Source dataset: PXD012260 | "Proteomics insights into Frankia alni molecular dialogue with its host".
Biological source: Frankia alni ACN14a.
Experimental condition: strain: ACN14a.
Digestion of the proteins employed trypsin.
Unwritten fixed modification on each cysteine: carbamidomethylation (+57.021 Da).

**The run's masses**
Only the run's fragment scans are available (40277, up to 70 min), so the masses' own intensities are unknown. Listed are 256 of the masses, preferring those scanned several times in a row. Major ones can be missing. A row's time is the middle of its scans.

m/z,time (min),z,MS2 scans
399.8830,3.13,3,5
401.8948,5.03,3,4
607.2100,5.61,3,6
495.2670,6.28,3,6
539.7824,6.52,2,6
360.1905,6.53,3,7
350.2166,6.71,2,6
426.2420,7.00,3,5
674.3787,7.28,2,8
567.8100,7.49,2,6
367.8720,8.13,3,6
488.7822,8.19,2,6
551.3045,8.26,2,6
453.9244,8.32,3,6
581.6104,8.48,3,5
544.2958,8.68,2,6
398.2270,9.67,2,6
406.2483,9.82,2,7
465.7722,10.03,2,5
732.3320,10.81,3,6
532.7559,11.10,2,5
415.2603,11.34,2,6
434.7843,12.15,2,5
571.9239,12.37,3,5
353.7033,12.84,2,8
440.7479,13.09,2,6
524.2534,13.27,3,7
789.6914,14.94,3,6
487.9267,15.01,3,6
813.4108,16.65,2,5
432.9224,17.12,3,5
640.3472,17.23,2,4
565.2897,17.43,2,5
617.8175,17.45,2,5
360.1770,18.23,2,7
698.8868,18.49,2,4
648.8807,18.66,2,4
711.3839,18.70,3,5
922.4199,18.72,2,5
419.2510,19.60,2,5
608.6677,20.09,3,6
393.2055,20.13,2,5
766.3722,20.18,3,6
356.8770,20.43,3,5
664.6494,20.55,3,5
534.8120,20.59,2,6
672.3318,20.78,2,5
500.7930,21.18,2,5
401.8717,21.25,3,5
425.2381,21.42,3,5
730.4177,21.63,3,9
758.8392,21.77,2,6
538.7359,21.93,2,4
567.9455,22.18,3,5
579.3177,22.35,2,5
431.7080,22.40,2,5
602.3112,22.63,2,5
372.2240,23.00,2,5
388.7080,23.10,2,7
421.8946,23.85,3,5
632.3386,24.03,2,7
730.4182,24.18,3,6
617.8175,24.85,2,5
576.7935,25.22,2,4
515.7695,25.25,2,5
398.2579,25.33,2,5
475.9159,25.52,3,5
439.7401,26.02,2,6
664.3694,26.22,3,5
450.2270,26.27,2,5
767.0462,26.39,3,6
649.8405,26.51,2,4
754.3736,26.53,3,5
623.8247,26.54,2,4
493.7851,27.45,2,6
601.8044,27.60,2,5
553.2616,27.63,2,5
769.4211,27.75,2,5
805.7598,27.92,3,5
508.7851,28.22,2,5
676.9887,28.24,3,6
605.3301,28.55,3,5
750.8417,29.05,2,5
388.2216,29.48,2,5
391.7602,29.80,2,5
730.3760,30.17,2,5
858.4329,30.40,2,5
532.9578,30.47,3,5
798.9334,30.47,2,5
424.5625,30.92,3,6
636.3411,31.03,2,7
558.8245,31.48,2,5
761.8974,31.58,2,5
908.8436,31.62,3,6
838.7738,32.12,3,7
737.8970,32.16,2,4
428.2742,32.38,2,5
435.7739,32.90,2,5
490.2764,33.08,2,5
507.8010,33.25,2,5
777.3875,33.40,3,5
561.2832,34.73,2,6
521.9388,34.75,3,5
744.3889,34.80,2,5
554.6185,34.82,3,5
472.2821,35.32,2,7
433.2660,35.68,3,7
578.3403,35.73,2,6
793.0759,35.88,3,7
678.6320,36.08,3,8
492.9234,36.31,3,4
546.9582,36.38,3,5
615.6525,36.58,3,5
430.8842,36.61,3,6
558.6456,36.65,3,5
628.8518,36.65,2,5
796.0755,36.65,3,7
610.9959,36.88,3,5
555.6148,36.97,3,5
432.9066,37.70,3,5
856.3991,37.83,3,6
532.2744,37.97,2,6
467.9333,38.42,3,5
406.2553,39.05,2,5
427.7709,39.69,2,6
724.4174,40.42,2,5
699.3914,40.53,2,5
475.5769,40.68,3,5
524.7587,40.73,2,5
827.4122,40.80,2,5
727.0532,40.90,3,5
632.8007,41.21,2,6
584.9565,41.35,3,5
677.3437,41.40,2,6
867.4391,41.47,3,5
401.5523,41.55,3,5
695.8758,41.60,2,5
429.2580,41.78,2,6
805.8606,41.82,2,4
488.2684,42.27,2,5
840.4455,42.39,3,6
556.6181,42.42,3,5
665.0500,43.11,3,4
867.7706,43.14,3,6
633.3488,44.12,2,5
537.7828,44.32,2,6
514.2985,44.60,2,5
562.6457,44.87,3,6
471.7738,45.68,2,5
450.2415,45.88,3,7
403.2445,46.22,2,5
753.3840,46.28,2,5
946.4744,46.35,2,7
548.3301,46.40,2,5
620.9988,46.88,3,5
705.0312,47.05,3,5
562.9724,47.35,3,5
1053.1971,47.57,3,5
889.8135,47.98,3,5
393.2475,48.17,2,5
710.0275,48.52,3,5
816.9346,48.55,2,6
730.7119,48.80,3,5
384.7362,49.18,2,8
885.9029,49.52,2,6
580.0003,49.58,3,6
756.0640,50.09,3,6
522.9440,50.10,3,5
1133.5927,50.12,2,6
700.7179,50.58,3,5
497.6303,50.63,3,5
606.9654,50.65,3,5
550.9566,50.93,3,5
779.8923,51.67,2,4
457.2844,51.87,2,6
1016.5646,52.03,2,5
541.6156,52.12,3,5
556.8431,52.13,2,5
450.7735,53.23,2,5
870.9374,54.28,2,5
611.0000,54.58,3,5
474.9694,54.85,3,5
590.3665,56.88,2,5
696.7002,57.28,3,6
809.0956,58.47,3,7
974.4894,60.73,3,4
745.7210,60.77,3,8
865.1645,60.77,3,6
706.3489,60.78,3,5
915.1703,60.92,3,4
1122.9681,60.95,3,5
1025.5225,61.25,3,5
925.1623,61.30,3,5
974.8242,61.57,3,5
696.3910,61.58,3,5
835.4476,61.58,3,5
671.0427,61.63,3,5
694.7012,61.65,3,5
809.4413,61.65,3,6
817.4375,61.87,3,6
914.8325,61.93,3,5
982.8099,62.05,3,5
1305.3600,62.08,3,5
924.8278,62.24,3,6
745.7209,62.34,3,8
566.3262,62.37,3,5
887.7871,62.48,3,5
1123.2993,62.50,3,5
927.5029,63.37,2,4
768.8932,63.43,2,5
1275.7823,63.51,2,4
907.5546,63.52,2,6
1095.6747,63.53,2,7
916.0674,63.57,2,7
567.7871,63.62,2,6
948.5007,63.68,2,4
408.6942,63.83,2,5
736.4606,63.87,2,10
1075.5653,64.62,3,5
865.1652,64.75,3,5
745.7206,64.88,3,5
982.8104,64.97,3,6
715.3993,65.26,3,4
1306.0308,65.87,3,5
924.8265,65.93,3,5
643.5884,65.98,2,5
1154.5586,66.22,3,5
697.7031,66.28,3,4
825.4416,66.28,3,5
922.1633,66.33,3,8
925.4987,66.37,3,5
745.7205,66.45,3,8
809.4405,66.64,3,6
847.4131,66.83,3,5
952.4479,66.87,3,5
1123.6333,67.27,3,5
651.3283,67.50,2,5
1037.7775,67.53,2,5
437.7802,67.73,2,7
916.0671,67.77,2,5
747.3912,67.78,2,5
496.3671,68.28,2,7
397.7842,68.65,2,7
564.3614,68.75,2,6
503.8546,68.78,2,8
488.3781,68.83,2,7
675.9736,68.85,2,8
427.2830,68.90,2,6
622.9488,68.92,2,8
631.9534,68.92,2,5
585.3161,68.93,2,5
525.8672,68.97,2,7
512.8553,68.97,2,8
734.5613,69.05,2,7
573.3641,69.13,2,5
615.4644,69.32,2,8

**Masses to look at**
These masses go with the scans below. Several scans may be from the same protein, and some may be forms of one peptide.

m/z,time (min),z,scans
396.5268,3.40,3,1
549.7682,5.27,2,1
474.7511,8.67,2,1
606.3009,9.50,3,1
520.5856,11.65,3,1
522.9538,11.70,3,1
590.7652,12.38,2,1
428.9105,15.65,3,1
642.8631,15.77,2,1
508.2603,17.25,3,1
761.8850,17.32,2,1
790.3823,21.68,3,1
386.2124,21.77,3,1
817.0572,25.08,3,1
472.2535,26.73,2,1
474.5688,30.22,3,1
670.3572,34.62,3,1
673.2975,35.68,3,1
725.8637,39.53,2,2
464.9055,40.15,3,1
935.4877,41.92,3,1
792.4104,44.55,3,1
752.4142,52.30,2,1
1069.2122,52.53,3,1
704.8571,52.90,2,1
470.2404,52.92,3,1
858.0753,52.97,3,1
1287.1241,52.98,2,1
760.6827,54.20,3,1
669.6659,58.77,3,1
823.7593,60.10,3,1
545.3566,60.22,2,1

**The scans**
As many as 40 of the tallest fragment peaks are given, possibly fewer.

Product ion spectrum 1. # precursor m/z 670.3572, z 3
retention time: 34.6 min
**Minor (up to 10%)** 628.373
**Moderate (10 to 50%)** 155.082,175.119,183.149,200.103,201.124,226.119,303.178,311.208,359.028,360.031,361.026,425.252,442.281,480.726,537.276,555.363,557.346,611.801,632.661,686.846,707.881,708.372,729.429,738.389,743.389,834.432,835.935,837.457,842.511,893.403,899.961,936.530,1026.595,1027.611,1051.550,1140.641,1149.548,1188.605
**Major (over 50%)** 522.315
Fragment matches: y1 175.119, y4 522.315, y6 738.389, y7 837.457, y8 936.530, y9 1051.550, y10 1188.605, y15^2+ 835.935, y17^2+ 899.961, y18^3+ 632.661, b11^2+ 537.276, a2 183.149, PGA internal 226.119
Proposed sequence: LPGAPVNTAHDVVTDPHLR
ID confidence: 99%
Not ruled out: -
From: Formyl-CoA transferase (FRAAL3495, Q0RK21)

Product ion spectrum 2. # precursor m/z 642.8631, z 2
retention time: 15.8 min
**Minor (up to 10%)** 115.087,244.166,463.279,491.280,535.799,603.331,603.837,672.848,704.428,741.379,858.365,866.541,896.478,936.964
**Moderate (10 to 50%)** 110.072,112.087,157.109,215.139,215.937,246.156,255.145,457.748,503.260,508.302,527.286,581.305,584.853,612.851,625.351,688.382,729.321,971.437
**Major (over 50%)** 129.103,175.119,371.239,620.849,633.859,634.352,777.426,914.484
Fragment matches: y1 175.119, y5 581.305, y7 777.426, y8 914.484, y8^2+ 457.748, y9^2+ 535.799, b2 215.139, b3 371.239, b4 508.302, b6 704.428, y1-H2O 157.109, y8-H2O 896.478, y9-NH3^2+ 527.286, b4-NH3 491.280, prec-H2O^2+ 633.859, prec-NH3^2+ 634.352, imm H 110.072, imm R-NH3 112.087
Proposed sequence: LTRHPVGTFTR
ID confidence: 99%
Not ruled out: -
From: NADH dehydrogenase (H(2)O(2) forming NADH oxidase) (NADH:oxygen oxidoreductase) (FRAAL2433, Q0RN13)

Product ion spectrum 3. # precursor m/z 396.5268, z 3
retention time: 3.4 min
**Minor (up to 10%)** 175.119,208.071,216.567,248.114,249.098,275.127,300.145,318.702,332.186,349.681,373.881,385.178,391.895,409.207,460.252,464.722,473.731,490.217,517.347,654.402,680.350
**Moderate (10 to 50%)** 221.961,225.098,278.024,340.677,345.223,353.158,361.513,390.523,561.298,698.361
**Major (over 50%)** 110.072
Fragment matches: y1 175.119, y3 345.223, y4 460.252, y5 561.298, y6 698.361, y6^2+ 349.681, b2 225.098, b3 353.158, b4 490.217, y6-H2O 680.350, y6-H2O^2+ 340.677, y7-H2O^2+ 409.207, y8-NH3^2+ 473.731, prec-H2O^3+ 390.523, HH internal 275.127, imm H 110.072
Proposed sequence: SHQHHTDVAR
ID confidence: 99%
Not ruled out: -
From: Ribonuclease VapC (vapC, Q0RU60)

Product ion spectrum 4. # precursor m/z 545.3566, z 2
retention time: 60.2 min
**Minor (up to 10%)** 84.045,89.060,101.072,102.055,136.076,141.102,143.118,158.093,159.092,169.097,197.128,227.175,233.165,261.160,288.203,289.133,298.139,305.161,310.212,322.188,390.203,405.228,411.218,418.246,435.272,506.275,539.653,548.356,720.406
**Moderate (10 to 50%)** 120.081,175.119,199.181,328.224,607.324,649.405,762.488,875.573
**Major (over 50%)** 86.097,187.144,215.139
Fragment matches: y1 175.119, y2 322.188, y3 435.272, y4 548.356, y5 649.405, y6 762.488, y7 875.573, b2 215.139, b3 328.224, y1-NH3 158.093, y2-NH3 305.161, y3-NH3 418.246, b2-H2O 197.128, b3-H2O 310.212, a2 187.144, LL-CO internal 199.181, LL internal 227.175, LF-CO internal 233.165, LF internal 261.160, imm L/I 86.097, imm F 120.081
Proposed sequence: TLLLTLLFR
ID confidence: 99%
Not ruled out: -
From: DNA gyrase subunit B (gyrB, Q0RUP2)

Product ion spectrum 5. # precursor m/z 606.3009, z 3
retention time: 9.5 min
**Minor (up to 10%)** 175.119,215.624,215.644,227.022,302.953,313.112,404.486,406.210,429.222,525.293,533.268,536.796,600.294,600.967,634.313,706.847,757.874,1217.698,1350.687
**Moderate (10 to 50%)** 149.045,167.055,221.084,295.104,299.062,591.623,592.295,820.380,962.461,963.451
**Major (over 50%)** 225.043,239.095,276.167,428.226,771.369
Fragment matches: y1 175.119, y2 276.167, y5 533.268, y6 634.313, y8 820.380, y10 962.461, b7^2+ 428.226, b11^2+ 592.295, b14^2+ 706.847, b15^2+ 771.369, b4-NH3 525.293, prec-H2O^3+ 600.294
Proposed sequence: TRRQPTDAAGETAGETR
ID confidence: 90%
Not ruled out: -
From: Phosphatidylglycerol--prolipoprotein diacylglyceryl transferase (lgt, Q0RFY2)

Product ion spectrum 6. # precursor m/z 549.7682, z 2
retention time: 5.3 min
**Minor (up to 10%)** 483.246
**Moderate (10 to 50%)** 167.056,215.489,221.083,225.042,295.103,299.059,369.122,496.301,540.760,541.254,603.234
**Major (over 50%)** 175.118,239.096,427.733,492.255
Fragment matches: y1 175.118, y4 496.301, y7^2+ 427.733, y8^2+ 492.255, b5 603.234, y8-H2O^2+ 483.246, prec-H2O^2+ 540.760, prec-NH3^2+ 541.254
Proposed sequence: DESRDHAIR
ID confidence: 98%
Not ruled out: -
From: TetR-family transcriptional regulator (FRAAL1219, Q0RRD9)

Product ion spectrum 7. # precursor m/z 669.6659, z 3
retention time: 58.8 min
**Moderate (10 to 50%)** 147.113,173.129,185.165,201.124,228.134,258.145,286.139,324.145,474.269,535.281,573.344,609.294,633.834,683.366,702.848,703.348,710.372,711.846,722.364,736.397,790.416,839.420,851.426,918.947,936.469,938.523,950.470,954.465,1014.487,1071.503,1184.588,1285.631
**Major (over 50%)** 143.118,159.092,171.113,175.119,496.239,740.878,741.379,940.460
Fragment matches: y1 147.113, y4 496.239, y6 710.372, y7 839.420, y8 940.460, y9 1071.503, y10 1184.588, y11 1285.631, y12^2+ 711.846, y15^2+ 918.947, y16^2+ 954.465, b2 171.113, b3 286.139, b6 722.364, y12-H2O^2+ 702.848, a2 143.118, a3 258.145, WH internal 324.145, imm W 159.092, y12-H2O^2+ 13C 703.348
Proposed sequence: VADLWHTLMTETLGYEK
ID confidence: 99%
Not ruled out: -
From: Epoxide hydrolase (FRAAL3661, Q0RJK8)

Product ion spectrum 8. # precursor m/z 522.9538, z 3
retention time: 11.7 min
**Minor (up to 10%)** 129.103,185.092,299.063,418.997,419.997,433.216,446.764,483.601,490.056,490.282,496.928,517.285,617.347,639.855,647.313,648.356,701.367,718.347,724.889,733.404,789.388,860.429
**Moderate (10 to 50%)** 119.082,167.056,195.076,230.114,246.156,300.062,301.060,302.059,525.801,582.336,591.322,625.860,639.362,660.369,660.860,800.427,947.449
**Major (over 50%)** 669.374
Fragment matches: y6 639.362, y8^2+ 446.764, y9^2+ 490.282, y10^2+ 525.801, y11^2+ 582.336, y12^2+ 625.860, y13^2+ 669.374, y14^2+ 733.404, b2 230.114, y12-NH3^2+ 617.347, y13-H2O^2+ 660.369, y13-NH3^2+ 660.860, y14-NH3^2+ 724.889, prec-NH3^3+ 517.285, SP internal 185.092
Proposed sequence: TQSSLASPRPGGRPR
ID confidence: 99%
Not ruled out: -
From: TetR-family transcriptional regulator (FRAAL1219, Q0RRD9)

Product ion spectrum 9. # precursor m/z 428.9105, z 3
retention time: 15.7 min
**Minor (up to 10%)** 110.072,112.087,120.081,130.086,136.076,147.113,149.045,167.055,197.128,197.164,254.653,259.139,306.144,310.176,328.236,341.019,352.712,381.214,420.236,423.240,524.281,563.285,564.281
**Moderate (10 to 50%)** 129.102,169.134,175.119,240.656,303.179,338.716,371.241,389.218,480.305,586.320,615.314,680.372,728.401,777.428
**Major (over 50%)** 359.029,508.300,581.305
Same neutral mass as scan 2, in a different charge state and at about the same time. The peaks in common include scan 2's b3, b4, y1, y5 and y7.
Fragment matches: y1 175.119, y3 423.240, y4 524.281, y5 581.305, y6 680.372, y7 777.428, y7^2+ 389.218, y10^2+ 586.320, b3 371.241, b4 508.300, b4^2+ 254.653, b5^2+ 303.179, b6^2+ 352.712, y2-NH3 259.139, y5-NH3 564.281, b2-H2O 197.128, a4 480.305, GTF internal 306.144, imm H 110.072, imm R-NH3 112.087, imm F 120.081
Proposed sequence: LTRHPVGTFTR
ID confidence: 99%
Not ruled out: -
From: NADH dehydrogenase (H(2)O(2) forming NADH oxidase) (NADH:oxygen oxidoreductase) (FRAAL2433, Q0RN13)

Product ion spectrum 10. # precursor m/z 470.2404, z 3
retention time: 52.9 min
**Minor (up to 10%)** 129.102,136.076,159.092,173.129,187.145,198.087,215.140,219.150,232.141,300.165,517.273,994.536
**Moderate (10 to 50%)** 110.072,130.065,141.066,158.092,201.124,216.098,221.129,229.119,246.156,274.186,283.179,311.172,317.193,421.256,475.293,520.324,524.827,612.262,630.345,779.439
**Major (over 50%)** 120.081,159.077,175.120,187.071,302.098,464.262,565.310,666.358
Fragment matches: y1 175.120, y2 246.156, y3 317.193, y4 464.262, y5 565.310, y6 666.358, y7 779.439, y10 994.536, b2 187.071, b3 302.098, y1-NH3 158.092, y3-NH3 300.165, b7-H2O 612.262, a2 159.077, TL-CO internal 187.145, GGT-H2O internal 198.087, DL-CO internal 201.124, TL internal 215.140, GGT internal 216.098, DL internal 229.119, imm F 120.081
Proposed sequence: DADLGGTLTTFAAR
ID confidence: 99%
Not ruled out: -
From: NADH dehydrogenase (H(2)O(2) forming NADH oxidase) (NADH:oxygen oxidoreductase) (FRAAL2433, Q0RN13)

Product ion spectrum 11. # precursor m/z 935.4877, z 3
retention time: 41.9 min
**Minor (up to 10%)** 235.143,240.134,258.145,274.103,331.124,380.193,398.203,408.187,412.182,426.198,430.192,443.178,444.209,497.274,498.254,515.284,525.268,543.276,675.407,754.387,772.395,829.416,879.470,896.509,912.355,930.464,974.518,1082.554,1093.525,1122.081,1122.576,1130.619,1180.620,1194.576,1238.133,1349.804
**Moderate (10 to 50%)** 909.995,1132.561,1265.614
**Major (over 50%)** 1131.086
Fragment matches: no ion series assigned
Proposed sequence: no peptide assigned

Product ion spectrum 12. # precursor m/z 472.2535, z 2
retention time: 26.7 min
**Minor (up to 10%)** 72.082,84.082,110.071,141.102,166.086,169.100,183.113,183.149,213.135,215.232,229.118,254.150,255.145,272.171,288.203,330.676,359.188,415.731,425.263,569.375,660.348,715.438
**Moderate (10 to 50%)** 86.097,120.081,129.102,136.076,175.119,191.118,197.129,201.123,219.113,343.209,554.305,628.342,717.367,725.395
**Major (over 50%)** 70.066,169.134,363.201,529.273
Fragment matches: y1 175.119, y2 272.171, y3 343.209, y5 529.273, y6 628.342, y7 725.395, y7^2+ 363.201, b2 219.113, y2-NH3 255.145, a2 191.118, PV-CO internal 169.134, PV internal 197.129, PVG internal 254.150, imm P 70.066, imm V 72.082, imm F 120.081
Proposed sequence: FAPVGEAPR
ID confidence: 99%
Not ruled out: -
From: Pyridoxamine 5'-phosphate oxidase N-terminal domain-containing protein (FRAAL2441, Q0RN06)

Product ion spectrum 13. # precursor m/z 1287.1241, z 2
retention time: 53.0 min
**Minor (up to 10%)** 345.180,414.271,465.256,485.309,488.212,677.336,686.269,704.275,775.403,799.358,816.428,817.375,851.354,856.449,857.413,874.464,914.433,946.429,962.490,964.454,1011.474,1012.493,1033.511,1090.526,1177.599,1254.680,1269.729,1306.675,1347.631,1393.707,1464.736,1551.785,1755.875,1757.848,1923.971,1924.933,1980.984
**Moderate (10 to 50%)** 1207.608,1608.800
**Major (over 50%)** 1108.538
Fragment matches: y4 345.180, y9 857.413, y10 914.433, y11 1011.474, y12 1108.538, y13 1207.608, y14 1306.675, y15 1393.707, y16 1464.736, y17 1551.785, y18 1608.800, y19 1755.875, y21 1923.971, y21^2+ 962.490, y22 1980.984, b8 817.375, b9 964.454, y12-H2O 1090.526, b8-H2O 799.358, b9-H2O 946.429, b14-H2O 1347.631, PPGGR internal 465.256
Proposed sequence: IDTFDGPAFGSASVVPPGGRPDSPTAG with an M+1 precursor
ID confidence: 99%
Not ruled out: -
From: NADH dehydrogenase (H(2)O(2) forming NADH oxidase) (NADH:oxygen oxidoreductase) (FRAAL2433, Q0RN13)

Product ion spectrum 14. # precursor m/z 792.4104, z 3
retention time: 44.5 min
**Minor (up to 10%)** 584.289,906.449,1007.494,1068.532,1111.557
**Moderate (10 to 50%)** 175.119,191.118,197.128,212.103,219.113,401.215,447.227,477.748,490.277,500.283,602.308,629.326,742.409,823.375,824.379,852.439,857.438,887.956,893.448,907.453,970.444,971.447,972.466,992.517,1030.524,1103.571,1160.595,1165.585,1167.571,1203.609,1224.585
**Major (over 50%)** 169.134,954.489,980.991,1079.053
Compared with scan 12, this peptide measures about 1431.72 Da heavier. The peaks in common include that scan's b2 and y1. Shifted by that mass, divided by the ion's charge: scan 12's y7^2+ to 1079.053 (y20^2+ here).
Fragment matches: y1 175.119, y3 401.215, y4 500.283, y5 629.326, y6 742.409, y7 857.438, y8 954.489, y8^2+ 477.748, y9 1068.532, y10 1165.585, y15^2+ 852.439, y16^2+ 887.956, y18^2+ 980.991, y19^2+ 1030.524, y20^2+ 1079.053, b2 219.113, b11 1111.557, a2 191.118, PV-CO internal 169.134, PV internal 197.128, PN internal 212.103
Proposed sequence: FAPVGEAPRADVPNPDLEVPER
ID confidence: 90%
Not ruled out: -
From: Pyridoxamine 5'-phosphate oxidase N-terminal domain-containing protein (FRAAL2441, Q0RN06)

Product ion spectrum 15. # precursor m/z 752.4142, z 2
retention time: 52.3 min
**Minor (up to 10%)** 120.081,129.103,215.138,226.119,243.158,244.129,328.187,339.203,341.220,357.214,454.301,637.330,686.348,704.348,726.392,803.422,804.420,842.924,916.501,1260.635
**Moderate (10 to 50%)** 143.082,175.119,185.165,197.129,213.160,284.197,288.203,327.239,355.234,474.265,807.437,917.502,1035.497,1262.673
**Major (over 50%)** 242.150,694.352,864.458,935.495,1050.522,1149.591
Fragment matches: y1 175.119, y2 288.203, y4 474.265, y5 637.330, y6 694.352, y7 807.437, y8 864.458, y9 935.495, y10 1050.522, y11 1149.591, y12 1262.673, b2 143.082, b3 242.150, b4 355.234, b5 454.301, a4 327.239, VL-CO internal 185.165, VL internal 213.160, AVL internal 284.197, LVD internal 328.187
Proposed sequence: AAVLVDAGIGYGELR
ID confidence: 99%
Not ruled out: -
From: Pyridoxamine 5'-phosphate oxidase N-terminal domain-containing protein (FRAAL2441, Q0RN06)

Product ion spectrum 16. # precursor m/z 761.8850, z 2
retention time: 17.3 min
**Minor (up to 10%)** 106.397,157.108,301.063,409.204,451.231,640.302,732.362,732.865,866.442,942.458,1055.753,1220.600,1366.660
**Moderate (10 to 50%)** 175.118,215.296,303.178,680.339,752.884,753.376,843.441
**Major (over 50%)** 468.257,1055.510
Fragment matches: y1 175.118, y2 303.178, y7 843.441, y9 1055.510, y12 1366.660, b4 468.257, b6 680.339, b8 866.442, b11 1220.600, y1-H2O 157.108, y5-NH3 640.302, b4-NH3 451.231, prec-H2O^2+ 752.884, prec-NH3^2+ 753.376
Proposed sequence: RPVDPDVSPQEQR
ID confidence: 99%
Not ruled out: -
From: Phosphatidylglycerol--prolipoprotein diacylglyceryl transferase (lgt, Q0RFY2)

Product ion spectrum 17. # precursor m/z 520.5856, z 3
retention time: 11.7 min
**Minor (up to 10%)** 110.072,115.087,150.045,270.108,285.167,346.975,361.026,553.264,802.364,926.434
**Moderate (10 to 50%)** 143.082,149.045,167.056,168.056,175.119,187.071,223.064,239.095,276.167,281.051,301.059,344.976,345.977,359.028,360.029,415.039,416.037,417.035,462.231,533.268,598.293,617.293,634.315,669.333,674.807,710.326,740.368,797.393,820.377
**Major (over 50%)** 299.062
Compared with scan 5, the neutral mass is about 257.15 Da lighter. The peaks in common include scan 5's y1, y2, y5, y6 and y8.
Fragment matches: y1 175.119, y2 276.167, y4 462.231, y5 533.268, y6 634.315, y8 820.377, b2 285.167, b5 598.293, b6 669.333, b7 740.368, b8 797.393, b9 926.434, y6-NH3 617.293, y8-H2O 802.364
Proposed sequence: RQPTDAAGETAGETR
ID confidence: 99%
Not ruled out: -
From: Phosphatidylglycerol--prolipoprotein diacylglyceryl transferase (lgt, Q0RFY2)

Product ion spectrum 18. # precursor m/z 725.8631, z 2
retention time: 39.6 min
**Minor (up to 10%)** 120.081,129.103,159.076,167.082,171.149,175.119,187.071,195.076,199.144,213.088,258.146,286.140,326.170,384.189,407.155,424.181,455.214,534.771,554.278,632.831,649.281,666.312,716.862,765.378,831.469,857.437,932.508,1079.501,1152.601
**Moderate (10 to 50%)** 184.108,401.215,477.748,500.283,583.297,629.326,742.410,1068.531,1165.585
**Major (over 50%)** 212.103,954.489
Against scan 14, the neutral mass is about 924.50 Da lighter. Shared peaks include that scan's y4, y5, y6, y7, y8, y8^2+, y9 and y10.
Fragment matches: y1 175.119, y3 401.215, y4 500.283, y5 629.326, y6 742.410, y7 857.437, y8 954.489, y8^2+ 477.748, y9 1068.531, y9^2+ 534.771, y10 1165.585, y10^2+ 583.297, y11^2+ 632.831, b2 187.071, b3 286.140, y3-NH3 384.189, a2 159.076, a3 258.146, prec-H2O^2+ 716.862, PN-CO internal 184.108, PN internal 212.103, PD internal 213.088, PDL internal 326.170, PNPD internal 424.181, PDLE internal 455.214, PDLEV internal 554.278, PNPDLE internal 666.312
Proposed sequence: ADVPNPDLEVPER
ID confidence: 99%
Not ruled out: -
From: Pyridoxamine 5'-phosphate oxidase N-terminal domain-containing protein (FRAAL2441, Q0RN06)

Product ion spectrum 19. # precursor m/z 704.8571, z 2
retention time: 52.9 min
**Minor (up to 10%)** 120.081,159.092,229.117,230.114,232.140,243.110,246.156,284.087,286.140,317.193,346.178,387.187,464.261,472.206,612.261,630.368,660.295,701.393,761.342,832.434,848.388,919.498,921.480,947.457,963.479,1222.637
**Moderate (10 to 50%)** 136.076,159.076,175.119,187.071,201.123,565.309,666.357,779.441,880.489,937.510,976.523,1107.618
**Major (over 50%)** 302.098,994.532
Same neutral mass as scan 10, at another charge and at about the same time. Shared peaks include scan 10's y1, y2, y3, y4, y5, y6, y7 and y10.
Fragment matches: y1 175.119, y2 246.156, y3 317.193, y4 464.261, y5 565.309, y6 666.357, y7 779.441, y8 880.489, y9 937.510, y10 994.532, y11 1107.618, y12 1222.637, b2 187.071, b3 302.098, b5 472.206, y9-H2O 919.498, y10-H2O 976.523, b3-H2O 284.087, b7-H2O 612.261, a2 159.076, DL-CO internal 201.123, DL internal 229.117, DLG internal 286.140, imm F 120.081
Proposed sequence: DADLGGTLTTFAAR
ID confidence: 99%
Not ruled out: -
From: NADH dehydrogenase (H(2)O(2) forming NADH oxidase) (NADH:oxygen oxidoreductase) (FRAAL2433, Q0RN13)

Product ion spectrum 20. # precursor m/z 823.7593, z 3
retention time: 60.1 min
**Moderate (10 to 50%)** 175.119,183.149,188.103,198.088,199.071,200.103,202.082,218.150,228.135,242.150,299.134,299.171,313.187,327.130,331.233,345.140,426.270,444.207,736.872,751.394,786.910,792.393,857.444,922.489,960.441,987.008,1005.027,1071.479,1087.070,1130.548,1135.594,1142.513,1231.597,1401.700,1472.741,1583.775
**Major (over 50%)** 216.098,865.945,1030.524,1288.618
Fragment matches: y2 218.150, y3 331.233, y8 960.441, y10 1130.548, y11 1231.597, y12 1288.618, y13 1401.700, y14 1472.741, y14^2+ 736.872, y16^2+ 857.444, b2 216.098, b3 345.140, b4 444.207, y15-NH3 1583.775, y15-NH3^2+ 792.393, y19-NH3^2+ 1005.027, b2-H2O 198.088, b2-NH3 199.071, b3-H2O 327.130, a2 188.103, QA internal 200.103, VQ internal 228.135, IQ internal 242.150, VQA internal 299.171, QAL internal 313.187, QALI internal 426.270
Proposed sequence: NTEVQALIQALGTGIHDDFDIAK
ID confidence: 99%
Not ruled out: -
From: DNA gyrase subunit B (gyrB, Q0RUP2)

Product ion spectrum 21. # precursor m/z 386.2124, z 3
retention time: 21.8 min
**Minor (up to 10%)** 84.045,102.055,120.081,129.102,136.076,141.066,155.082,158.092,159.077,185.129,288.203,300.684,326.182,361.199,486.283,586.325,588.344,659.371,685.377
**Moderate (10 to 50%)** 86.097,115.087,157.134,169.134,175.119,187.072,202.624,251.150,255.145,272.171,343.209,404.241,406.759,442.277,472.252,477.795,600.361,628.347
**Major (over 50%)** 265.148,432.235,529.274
Compared with scan 12, this peptide measures about 213.12 Da heavier. Shared peaks include that scan's y1, y2, y3 and y5. Moved by the same mass: scan 12's b2 to 432.235 (b4 here).
Fragment matches: y1 175.119, y2 272.171, y3 343.209, y4 472.252, y5 529.274, b3 361.199, b4 432.235, b5^2+ 265.148, b7 685.377, y1-NH3 158.092, y2-NH3 255.145, y3-NH3 326.182, a4 404.241, GE-CO internal 159.077, GE internal 187.072, imm E-H2O 84.045, imm E 102.055, imm F 120.081
Proposed sequence: GRFAPVGEAPR
ID confidence: 99%
Not ruled out: -
From: Pyridoxamine 5'-phosphate oxidase N-terminal domain-containing protein (FRAAL2441, Q0RN06)

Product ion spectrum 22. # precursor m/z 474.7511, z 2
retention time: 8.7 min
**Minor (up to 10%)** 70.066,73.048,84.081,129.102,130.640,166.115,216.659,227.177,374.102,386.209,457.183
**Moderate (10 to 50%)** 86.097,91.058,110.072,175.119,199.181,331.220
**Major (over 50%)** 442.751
Fragment matches: y1 175.119, y2 331.220, b2 227.177, a2 199.181, prec-CH4SO^2+ 442.751, imm L/I 86.097
Proposed sequence: IIEM[Oxidation]DRR
ID confidence: 60%
Not ruled out: -
From: Epoxide hydrolase (FRAAL3661, Q0RJK8), if the peptide is right

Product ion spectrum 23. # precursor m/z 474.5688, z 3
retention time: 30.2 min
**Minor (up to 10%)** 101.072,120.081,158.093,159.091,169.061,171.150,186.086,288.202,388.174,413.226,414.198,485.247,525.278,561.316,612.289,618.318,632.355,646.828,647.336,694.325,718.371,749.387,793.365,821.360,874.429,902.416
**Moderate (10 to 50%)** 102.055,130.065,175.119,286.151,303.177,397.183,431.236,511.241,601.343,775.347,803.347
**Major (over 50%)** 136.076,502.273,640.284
Fragment matches: y1 175.119, y2 303.177, y3 431.236, y4 502.273, y5 601.343, y8^2+ 525.278, y9^2+ 618.318, y10^2+ 646.828, b6 821.360, y1-NH3 158.093, y2-NH3 286.151, y3-H2O 413.226, y4-NH3 485.247, b2-H2O 169.061, b4-H2O 511.241, b5-H2O 640.284, b6-H2O 803.347, b7-H2O 902.416, a1 102.055, a6 793.365, imm Q 101.072, imm Y 136.076, imm W 159.091, y10^2+ 13C 647.336
Proposed sequence: EGWREYVAQQR
ID confidence: 99%
Not ruled out: -
From: NADH dehydrogenase (H(2)O(2) forming NADH oxidase) (NADH:oxygen oxidoreductase) (FRAAL2433, Q0RN13)

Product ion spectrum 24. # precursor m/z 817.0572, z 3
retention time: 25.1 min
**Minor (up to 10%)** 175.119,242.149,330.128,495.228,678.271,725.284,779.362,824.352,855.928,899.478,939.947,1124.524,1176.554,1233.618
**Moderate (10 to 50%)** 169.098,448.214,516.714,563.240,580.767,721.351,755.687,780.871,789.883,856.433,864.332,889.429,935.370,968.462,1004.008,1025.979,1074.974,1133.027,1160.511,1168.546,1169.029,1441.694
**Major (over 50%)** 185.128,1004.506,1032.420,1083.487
Fragment matches: y1 175.119, y4 448.214, y5 563.240, y6 678.271, y8 864.332, y9 935.370, y10 1032.420, y10^2+ 516.714, y11 1160.511, y11^2+ 580.767, y14 1441.694, y14^2+ 721.351, y15^2+ 789.883, y17^2+ 889.429, y18^2+ 939.947, y19^2+ 968.462, y20^2+ 1025.979, y21^2+ 1083.487, y22^2+ 1133.027, y22^3+ 755.687, y23^2+ 1168.546, y23^3+ 779.362, b2 185.128, b12 1176.554, y15-H2O^2+ 780.871, y21-NH3^2+ 1074.974, y22-NH3^2+ 1124.524, PA internal 169.098, VDD internal 330.128
Proposed sequence: IAVDDGTAQHPALKPAGEDDESGR
ID confidence: 99%
Not ruled out: -
From: Histidine kinase/HSP90-like ATPase domain-containing protein (FRAAL1533, Q0RQI5)

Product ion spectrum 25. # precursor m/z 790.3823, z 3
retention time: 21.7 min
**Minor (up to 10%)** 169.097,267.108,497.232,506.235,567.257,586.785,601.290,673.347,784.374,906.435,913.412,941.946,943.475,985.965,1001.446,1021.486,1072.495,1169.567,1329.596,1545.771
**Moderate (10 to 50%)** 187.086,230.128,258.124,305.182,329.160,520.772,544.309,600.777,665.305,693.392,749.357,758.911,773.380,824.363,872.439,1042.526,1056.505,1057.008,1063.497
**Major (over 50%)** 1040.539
Fragment matches: y3 305.182, y6 544.309, y7 673.347, y9 872.439, y10 943.475, y11 1040.539, y11^2+ 520.772, y12 1169.567, y16 1545.771, y16^2+ 773.380, y18^2+ 906.435, y19^2+ 941.946, y22^2+ 1056.505, b2 258.124, b3 329.160, b8 824.363, b11 1063.497, b12^2+ 600.777, b13 1329.596, b13^2+ 665.305, b15^2+ 749.357, b18^2+ 913.412, a2 230.128, prec-H2O^3+ 784.374, PA internal 169.097, HE internal 267.108, PAAQE internal 497.232, PAAHE internal 506.235, y22^2+ 13C 1057.008
Proposed sequence: AWAASAHEPAAHEPAAQEPAASAK
ID confidence: 99%
Not ruled out: -
From: Formyl-CoA transferase (FRAAL3495, Q0RK21)

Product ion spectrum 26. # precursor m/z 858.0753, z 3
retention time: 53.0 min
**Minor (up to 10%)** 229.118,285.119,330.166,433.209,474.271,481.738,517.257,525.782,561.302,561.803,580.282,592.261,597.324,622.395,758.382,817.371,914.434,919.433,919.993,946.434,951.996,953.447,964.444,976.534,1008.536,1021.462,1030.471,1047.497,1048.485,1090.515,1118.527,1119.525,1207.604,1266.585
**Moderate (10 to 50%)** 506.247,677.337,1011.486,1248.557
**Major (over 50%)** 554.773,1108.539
Fragment matches: y10 914.434, y11 1011.486, y11^2+ 506.247, y12 1108.539, y12^2+ 554.773, y13 1207.604, b2 229.118, b3 330.166, b5 592.261, b8 817.371, b9 964.444, b10 1021.462, b9-H2O 946.434, b13-H2O 1248.557, PGGRPD internal 580.282
Proposed sequence: IDTFDGPAFGSASVVPPGGRPDSPTAG
ID confidence: 90%
Not ruled out: -
From: NADH dehydrogenase (H(2)O(2) forming NADH oxidase) (NADH:oxygen oxidoreductase) (FRAAL2433, Q0RN13)

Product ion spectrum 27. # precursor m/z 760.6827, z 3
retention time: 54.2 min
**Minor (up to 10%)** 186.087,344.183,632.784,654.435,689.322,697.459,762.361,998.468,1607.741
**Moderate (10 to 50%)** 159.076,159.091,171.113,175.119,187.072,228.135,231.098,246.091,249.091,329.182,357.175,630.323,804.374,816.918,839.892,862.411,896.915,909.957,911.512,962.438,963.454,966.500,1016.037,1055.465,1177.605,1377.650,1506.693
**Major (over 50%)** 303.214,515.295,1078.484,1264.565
Fragment matches: y1 175.119, y2 303.214, y4 515.295, y5 630.323, y7 862.411, y8 963.454, y9 1078.484, y10 1264.565, y10^2+ 632.784, y11 1377.650, y11^2+ 689.322, y12 1506.693, y13 1607.741, y13^2+ 804.374, y14^2+ 839.892, y15^2+ 896.915, y16^2+ 962.438, y18^2+ 1055.465, b2 171.113, b3 228.135, b4 357.175, b10-H2O 998.468, a4 329.182, GE-CO internal 159.076, NA internal 186.087, GE internal 187.072, TE internal 231.098, MN internal 246.091, TEL internal 344.183, imm W 159.091
Proposed sequence: GLGEMNATELWDTTMDPDKR
ID confidence: 99%
Not ruled out: -
From: DNA gyrase subunit B (gyrB, Q0RUP2)

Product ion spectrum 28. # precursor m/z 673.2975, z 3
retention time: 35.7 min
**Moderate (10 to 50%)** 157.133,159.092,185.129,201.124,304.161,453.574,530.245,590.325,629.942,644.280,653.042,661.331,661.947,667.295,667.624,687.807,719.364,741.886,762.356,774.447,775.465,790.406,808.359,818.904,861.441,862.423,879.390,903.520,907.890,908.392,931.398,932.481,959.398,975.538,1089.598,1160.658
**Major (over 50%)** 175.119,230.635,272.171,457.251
Fragment matches: y1 175.119, y2 304.161, y3^2+ 230.635, y8^2+ 530.245, y10^2+ 687.807, b5 644.280, b7 959.398, y6-NH3 808.359, y7-NH3 879.390, y14-NH3^2+ 907.890, prec-H2O^3+ 667.295, prec-NH3^3+ 667.624, imm W 159.092, y14-NH3^2+ 13C 908.392
Proposed sequence: WGREDWEYAYSDRER
ID confidence: 90%
Not ruled out: -
From: DNA gyrase subunit B (gyrB, Q0RUP2)

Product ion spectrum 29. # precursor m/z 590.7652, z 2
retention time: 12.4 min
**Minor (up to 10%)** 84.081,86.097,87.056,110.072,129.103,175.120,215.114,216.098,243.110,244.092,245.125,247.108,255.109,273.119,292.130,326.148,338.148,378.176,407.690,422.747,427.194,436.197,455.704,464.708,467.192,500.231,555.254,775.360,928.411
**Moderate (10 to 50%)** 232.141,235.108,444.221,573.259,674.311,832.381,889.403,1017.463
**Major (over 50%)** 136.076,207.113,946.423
Fragment matches: y1 175.120, y2 232.141, y4 444.221, y5 573.259, y6 674.311, y7 775.360, y8 832.381, y9 889.403, y10 946.423, y11 1017.463, b2 235.108, b3 292.130, y2-NH3 215.114, y4-NH3 427.194, y5-H2O 555.254, y8-H2O^2+ 407.690, y9-H2O^2+ 436.197, y10-H2O 928.411, y10-H2O^2+ 464.708, y11-H2O^2+ 500.231, a2 207.113, GGT internal 216.098, AGGG internal 243.110, GGGT internal 273.119, imm Y 136.076
Proposed sequence: YAGGGTTEPDGR
ID confidence: 99%
Not ruled out: -
From: Pyridoxamine 5'-phosphate oxidase N-terminal domain-containing protein (FRAAL2441, Q0RN06)

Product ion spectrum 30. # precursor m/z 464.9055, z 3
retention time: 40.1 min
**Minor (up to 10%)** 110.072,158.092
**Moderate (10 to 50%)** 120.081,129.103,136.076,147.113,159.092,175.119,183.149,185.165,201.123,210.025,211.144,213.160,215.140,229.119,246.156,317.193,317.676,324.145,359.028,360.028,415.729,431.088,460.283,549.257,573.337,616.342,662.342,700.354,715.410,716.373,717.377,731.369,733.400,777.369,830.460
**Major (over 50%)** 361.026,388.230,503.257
Fragment matches: y1 175.119, y2 246.156, y3 317.193, y4 388.230, y5 503.257, y6 616.342, y7 731.369, b2 324.145, b5 549.257, b6 662.342, b7 777.369, y1-NH3 158.092, ID-CO internal 201.123, ID internal 229.119, imm H 110.072, imm W 159.092
Proposed sequence: WHGPAIDLDAAAR
ID confidence: 99%
Not ruled out: -
From: NADH dehydrogenase (H(2)O(2) forming NADH oxidase) (NADH:oxygen oxidoreductase) (FRAAL2433, Q0RN13)

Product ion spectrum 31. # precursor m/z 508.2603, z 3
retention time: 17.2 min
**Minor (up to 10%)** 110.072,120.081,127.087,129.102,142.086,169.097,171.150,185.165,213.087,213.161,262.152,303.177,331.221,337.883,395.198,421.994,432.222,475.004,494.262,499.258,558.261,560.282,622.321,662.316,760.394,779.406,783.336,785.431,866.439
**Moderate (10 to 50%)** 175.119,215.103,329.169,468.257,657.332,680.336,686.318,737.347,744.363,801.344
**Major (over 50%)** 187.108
The same neutral mass as scan 16, at another charge and at about the same time. Shared peaks include scan 16's b4, b6, b8, y1 and y2.
Fragment matches: y1 175.119, y2 303.177, y3 432.222, y4 560.282, y5 657.332, y5^2+ 329.169, y6 744.363, b4 468.257, b6 680.336, b7 779.406, b8 866.439
Proposed sequence: RPVDPDVSPQEQR
ID confidence: 99%
Not ruled out: -
From: Phosphatidylglycerol--prolipoprotein diacylglyceryl transferase (lgt, Q0RFY2)
Further peaks fit a co-eluting peptide: DVDGAYM[Oxidation]TK (2+), giving b2 215.103, y3 395.198, y4 558.261, y6 686.318, y7 801.344

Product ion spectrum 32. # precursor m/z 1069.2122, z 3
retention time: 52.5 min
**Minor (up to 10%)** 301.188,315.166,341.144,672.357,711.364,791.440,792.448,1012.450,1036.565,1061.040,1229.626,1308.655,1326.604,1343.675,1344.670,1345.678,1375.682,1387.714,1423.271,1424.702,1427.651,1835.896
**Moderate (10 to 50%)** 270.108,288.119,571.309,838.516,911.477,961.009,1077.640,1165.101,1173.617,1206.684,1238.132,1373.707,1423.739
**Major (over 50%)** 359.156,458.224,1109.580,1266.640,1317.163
Fragment matches: no ion series assigned
Proposed sequence: no confident match

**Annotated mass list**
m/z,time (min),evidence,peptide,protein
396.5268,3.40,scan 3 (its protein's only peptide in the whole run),SHQHHTDVAR,vapC (rests on one peptide)
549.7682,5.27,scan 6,DESRDHAIR,TetR-family transcriptional regulator (Q0RRD9)
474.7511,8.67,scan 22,IIEM[Oxidation]DRR (uncertain),"Epoxide hydrolase (Q0RJK8), if the peptide is right"
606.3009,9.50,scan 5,TRRQPTDAAGETAGETR,lgt
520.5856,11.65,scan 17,RQPTDAAGETAGETR,lgt
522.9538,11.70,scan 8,TQSSLASPRPGGRPR,TetR-family transcriptional regulator (Q0RRD9)
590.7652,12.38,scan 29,YAGGGTTEPDGR,Pyridoxamine 5'-phosphate oxidase N-terminal domain-containing protein (Q0RN06)
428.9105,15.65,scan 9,LTRHPVGTFTR,NADH dehydrogenase (H(2)O(2) forming NADH oxidase) (NADH:oxygen oxidoreductase) (Q0RN13)
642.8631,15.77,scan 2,LTRHPVGTFTR,NADH dehydrogenase (H(2)O(2) forming NADH oxidase) (NADH:oxygen oxidoreductase) (Q0RN13)
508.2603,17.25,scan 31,RPVDPDVSPQEQR,lgt
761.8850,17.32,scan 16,RPVDPDVSPQEQR,lgt
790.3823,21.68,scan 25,AWAASAHEPAAHEPAAQEPAASAK,Formyl-CoA transferase (Q0RK21)
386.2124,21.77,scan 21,GRFAPVGEAPR,Pyridoxamine 5'-phosphate oxidase N-terminal domain-containing protein (Q0RN06)
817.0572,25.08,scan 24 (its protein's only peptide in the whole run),IAVDDGTAQHPALKPAGEDDESGR,Histidine kinase/HSP90-like ATPase domain-containing protein (Q0RQI5) (rests on one peptide)
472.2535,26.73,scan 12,FAPVGEAPR,Pyridoxamine 5'-phosphate oxidase N-terminal domain-containing protein (Q0RN06)
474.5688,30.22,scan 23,EGWREYVAQQR,NADH dehydrogenase (H(2)O(2) forming NADH oxidase) (NADH:oxygen oxidoreductase) (Q0RN13)
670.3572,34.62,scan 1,LPGAPVNTAHDVVTDPHLR,Formyl-CoA transferase (Q0RK21)
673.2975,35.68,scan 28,WGREDWEYAYSDRER,gyrB
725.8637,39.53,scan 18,ADVPNPDLEVPER,Pyridoxamine 5'-phosphate oxidase N-terminal domain-containing protein (Q0RN06)
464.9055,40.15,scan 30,WHGPAIDLDAAAR,NADH dehydrogenase (H(2)O(2) forming NADH oxidase) (NADH:oxygen oxidoreductase) (Q0RN13)
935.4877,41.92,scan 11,unlabelled,-
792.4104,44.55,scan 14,FAPVGEAPRADVPNPDLEVPER,Pyridoxamine 5'-phosphate oxidase N-terminal domain-containing protein (Q0RN06)
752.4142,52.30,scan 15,AAVLVDAGIGYGELR,Pyridoxamine 5'-phosphate oxidase N-terminal domain-containing protein (Q0RN06)
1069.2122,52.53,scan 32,unlabelled,-
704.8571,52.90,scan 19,DADLGGTLTTFAAR,NADH dehydrogenase (H(2)O(2) forming NADH oxidase) (NADH:oxygen oxidoreductase) (Q0RN13)
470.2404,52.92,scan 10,DADLGGTLTTFAAR,NADH dehydrogenase (H(2)O(2) forming NADH oxidase) (NADH:oxygen oxidoreductase) (Q0RN13)
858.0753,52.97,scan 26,IDTFDGPAFGSASVVPPGGRPDSPTAG,NADH dehydrogenase (H(2)O(2) forming NADH oxidase) (NADH:oxygen oxidoreductase) (Q0RN13)
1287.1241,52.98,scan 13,IDTFDGPAFGSASVVPPGGRPDSPTAG with an M+1 precursor,NADH dehydrogenase (H(2)O(2) forming NADH oxidase) (NADH:oxygen oxidoreductase) (Q0RN13)
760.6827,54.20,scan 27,GLGEMNATELWDTTMDPDKR,gyrB
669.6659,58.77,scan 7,VADLWHTLMTETLGYEK,Epoxide hydrolase (Q0RJK8)
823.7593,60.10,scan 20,NTEVQALIQALGTGIHDDFDIAK,gyrB
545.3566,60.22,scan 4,TLLLTLLFR,gyrB

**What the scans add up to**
- Scans 1 and 25: 2 peptides of Formyl-CoA transferase (FRAAL3495, Q0RK21). These scans cover residues 309-327 and 385-408 of its 408 residues.
- Scans 2, 9, 10, 13, 19, 23, 26 and 30: 5 peptides of NADH dehydrogenase (H(2)O(2) forming NADH oxidase) (NADH:oxygen oxidoreductase) (FRAAL2433, Q0RN13). These scans cover residues 77-87, 101-113, 171-184 and 217-254 of its 254 residues.
- Scans 4, 20, 27 and 28: 4 peptides of DNA gyrase subunit B (gyrB, Q0RUP2). These scans cover residues 481-503, 524-532, 555-569 and 593-612 of its 656 residues.
- Scans 5, 16, 17 and 31: 3 peptides of Phosphatidylglycerol--prolipoprotein diacylglyceryl transferase (lgt, Q0RFY2). These scans cover residues 260-272 and 281-297 of its 377 residues.
- Scans 6 and 8: 2 peptides of TetR-family transcriptional regulator (FRAAL1219, Q0RRD9). These scans cover residues 2-25 of its 198 residues.
- Scans 12, 14, 15, 18, 21 and 29: 6 peptides of Pyridoxamine 5'-phosphate oxidase N-terminal domain-containing protein (FRAAL2441, Q0RN06). These scans cover residues 71-85, 91-114 and 120-131 of its 150 residues.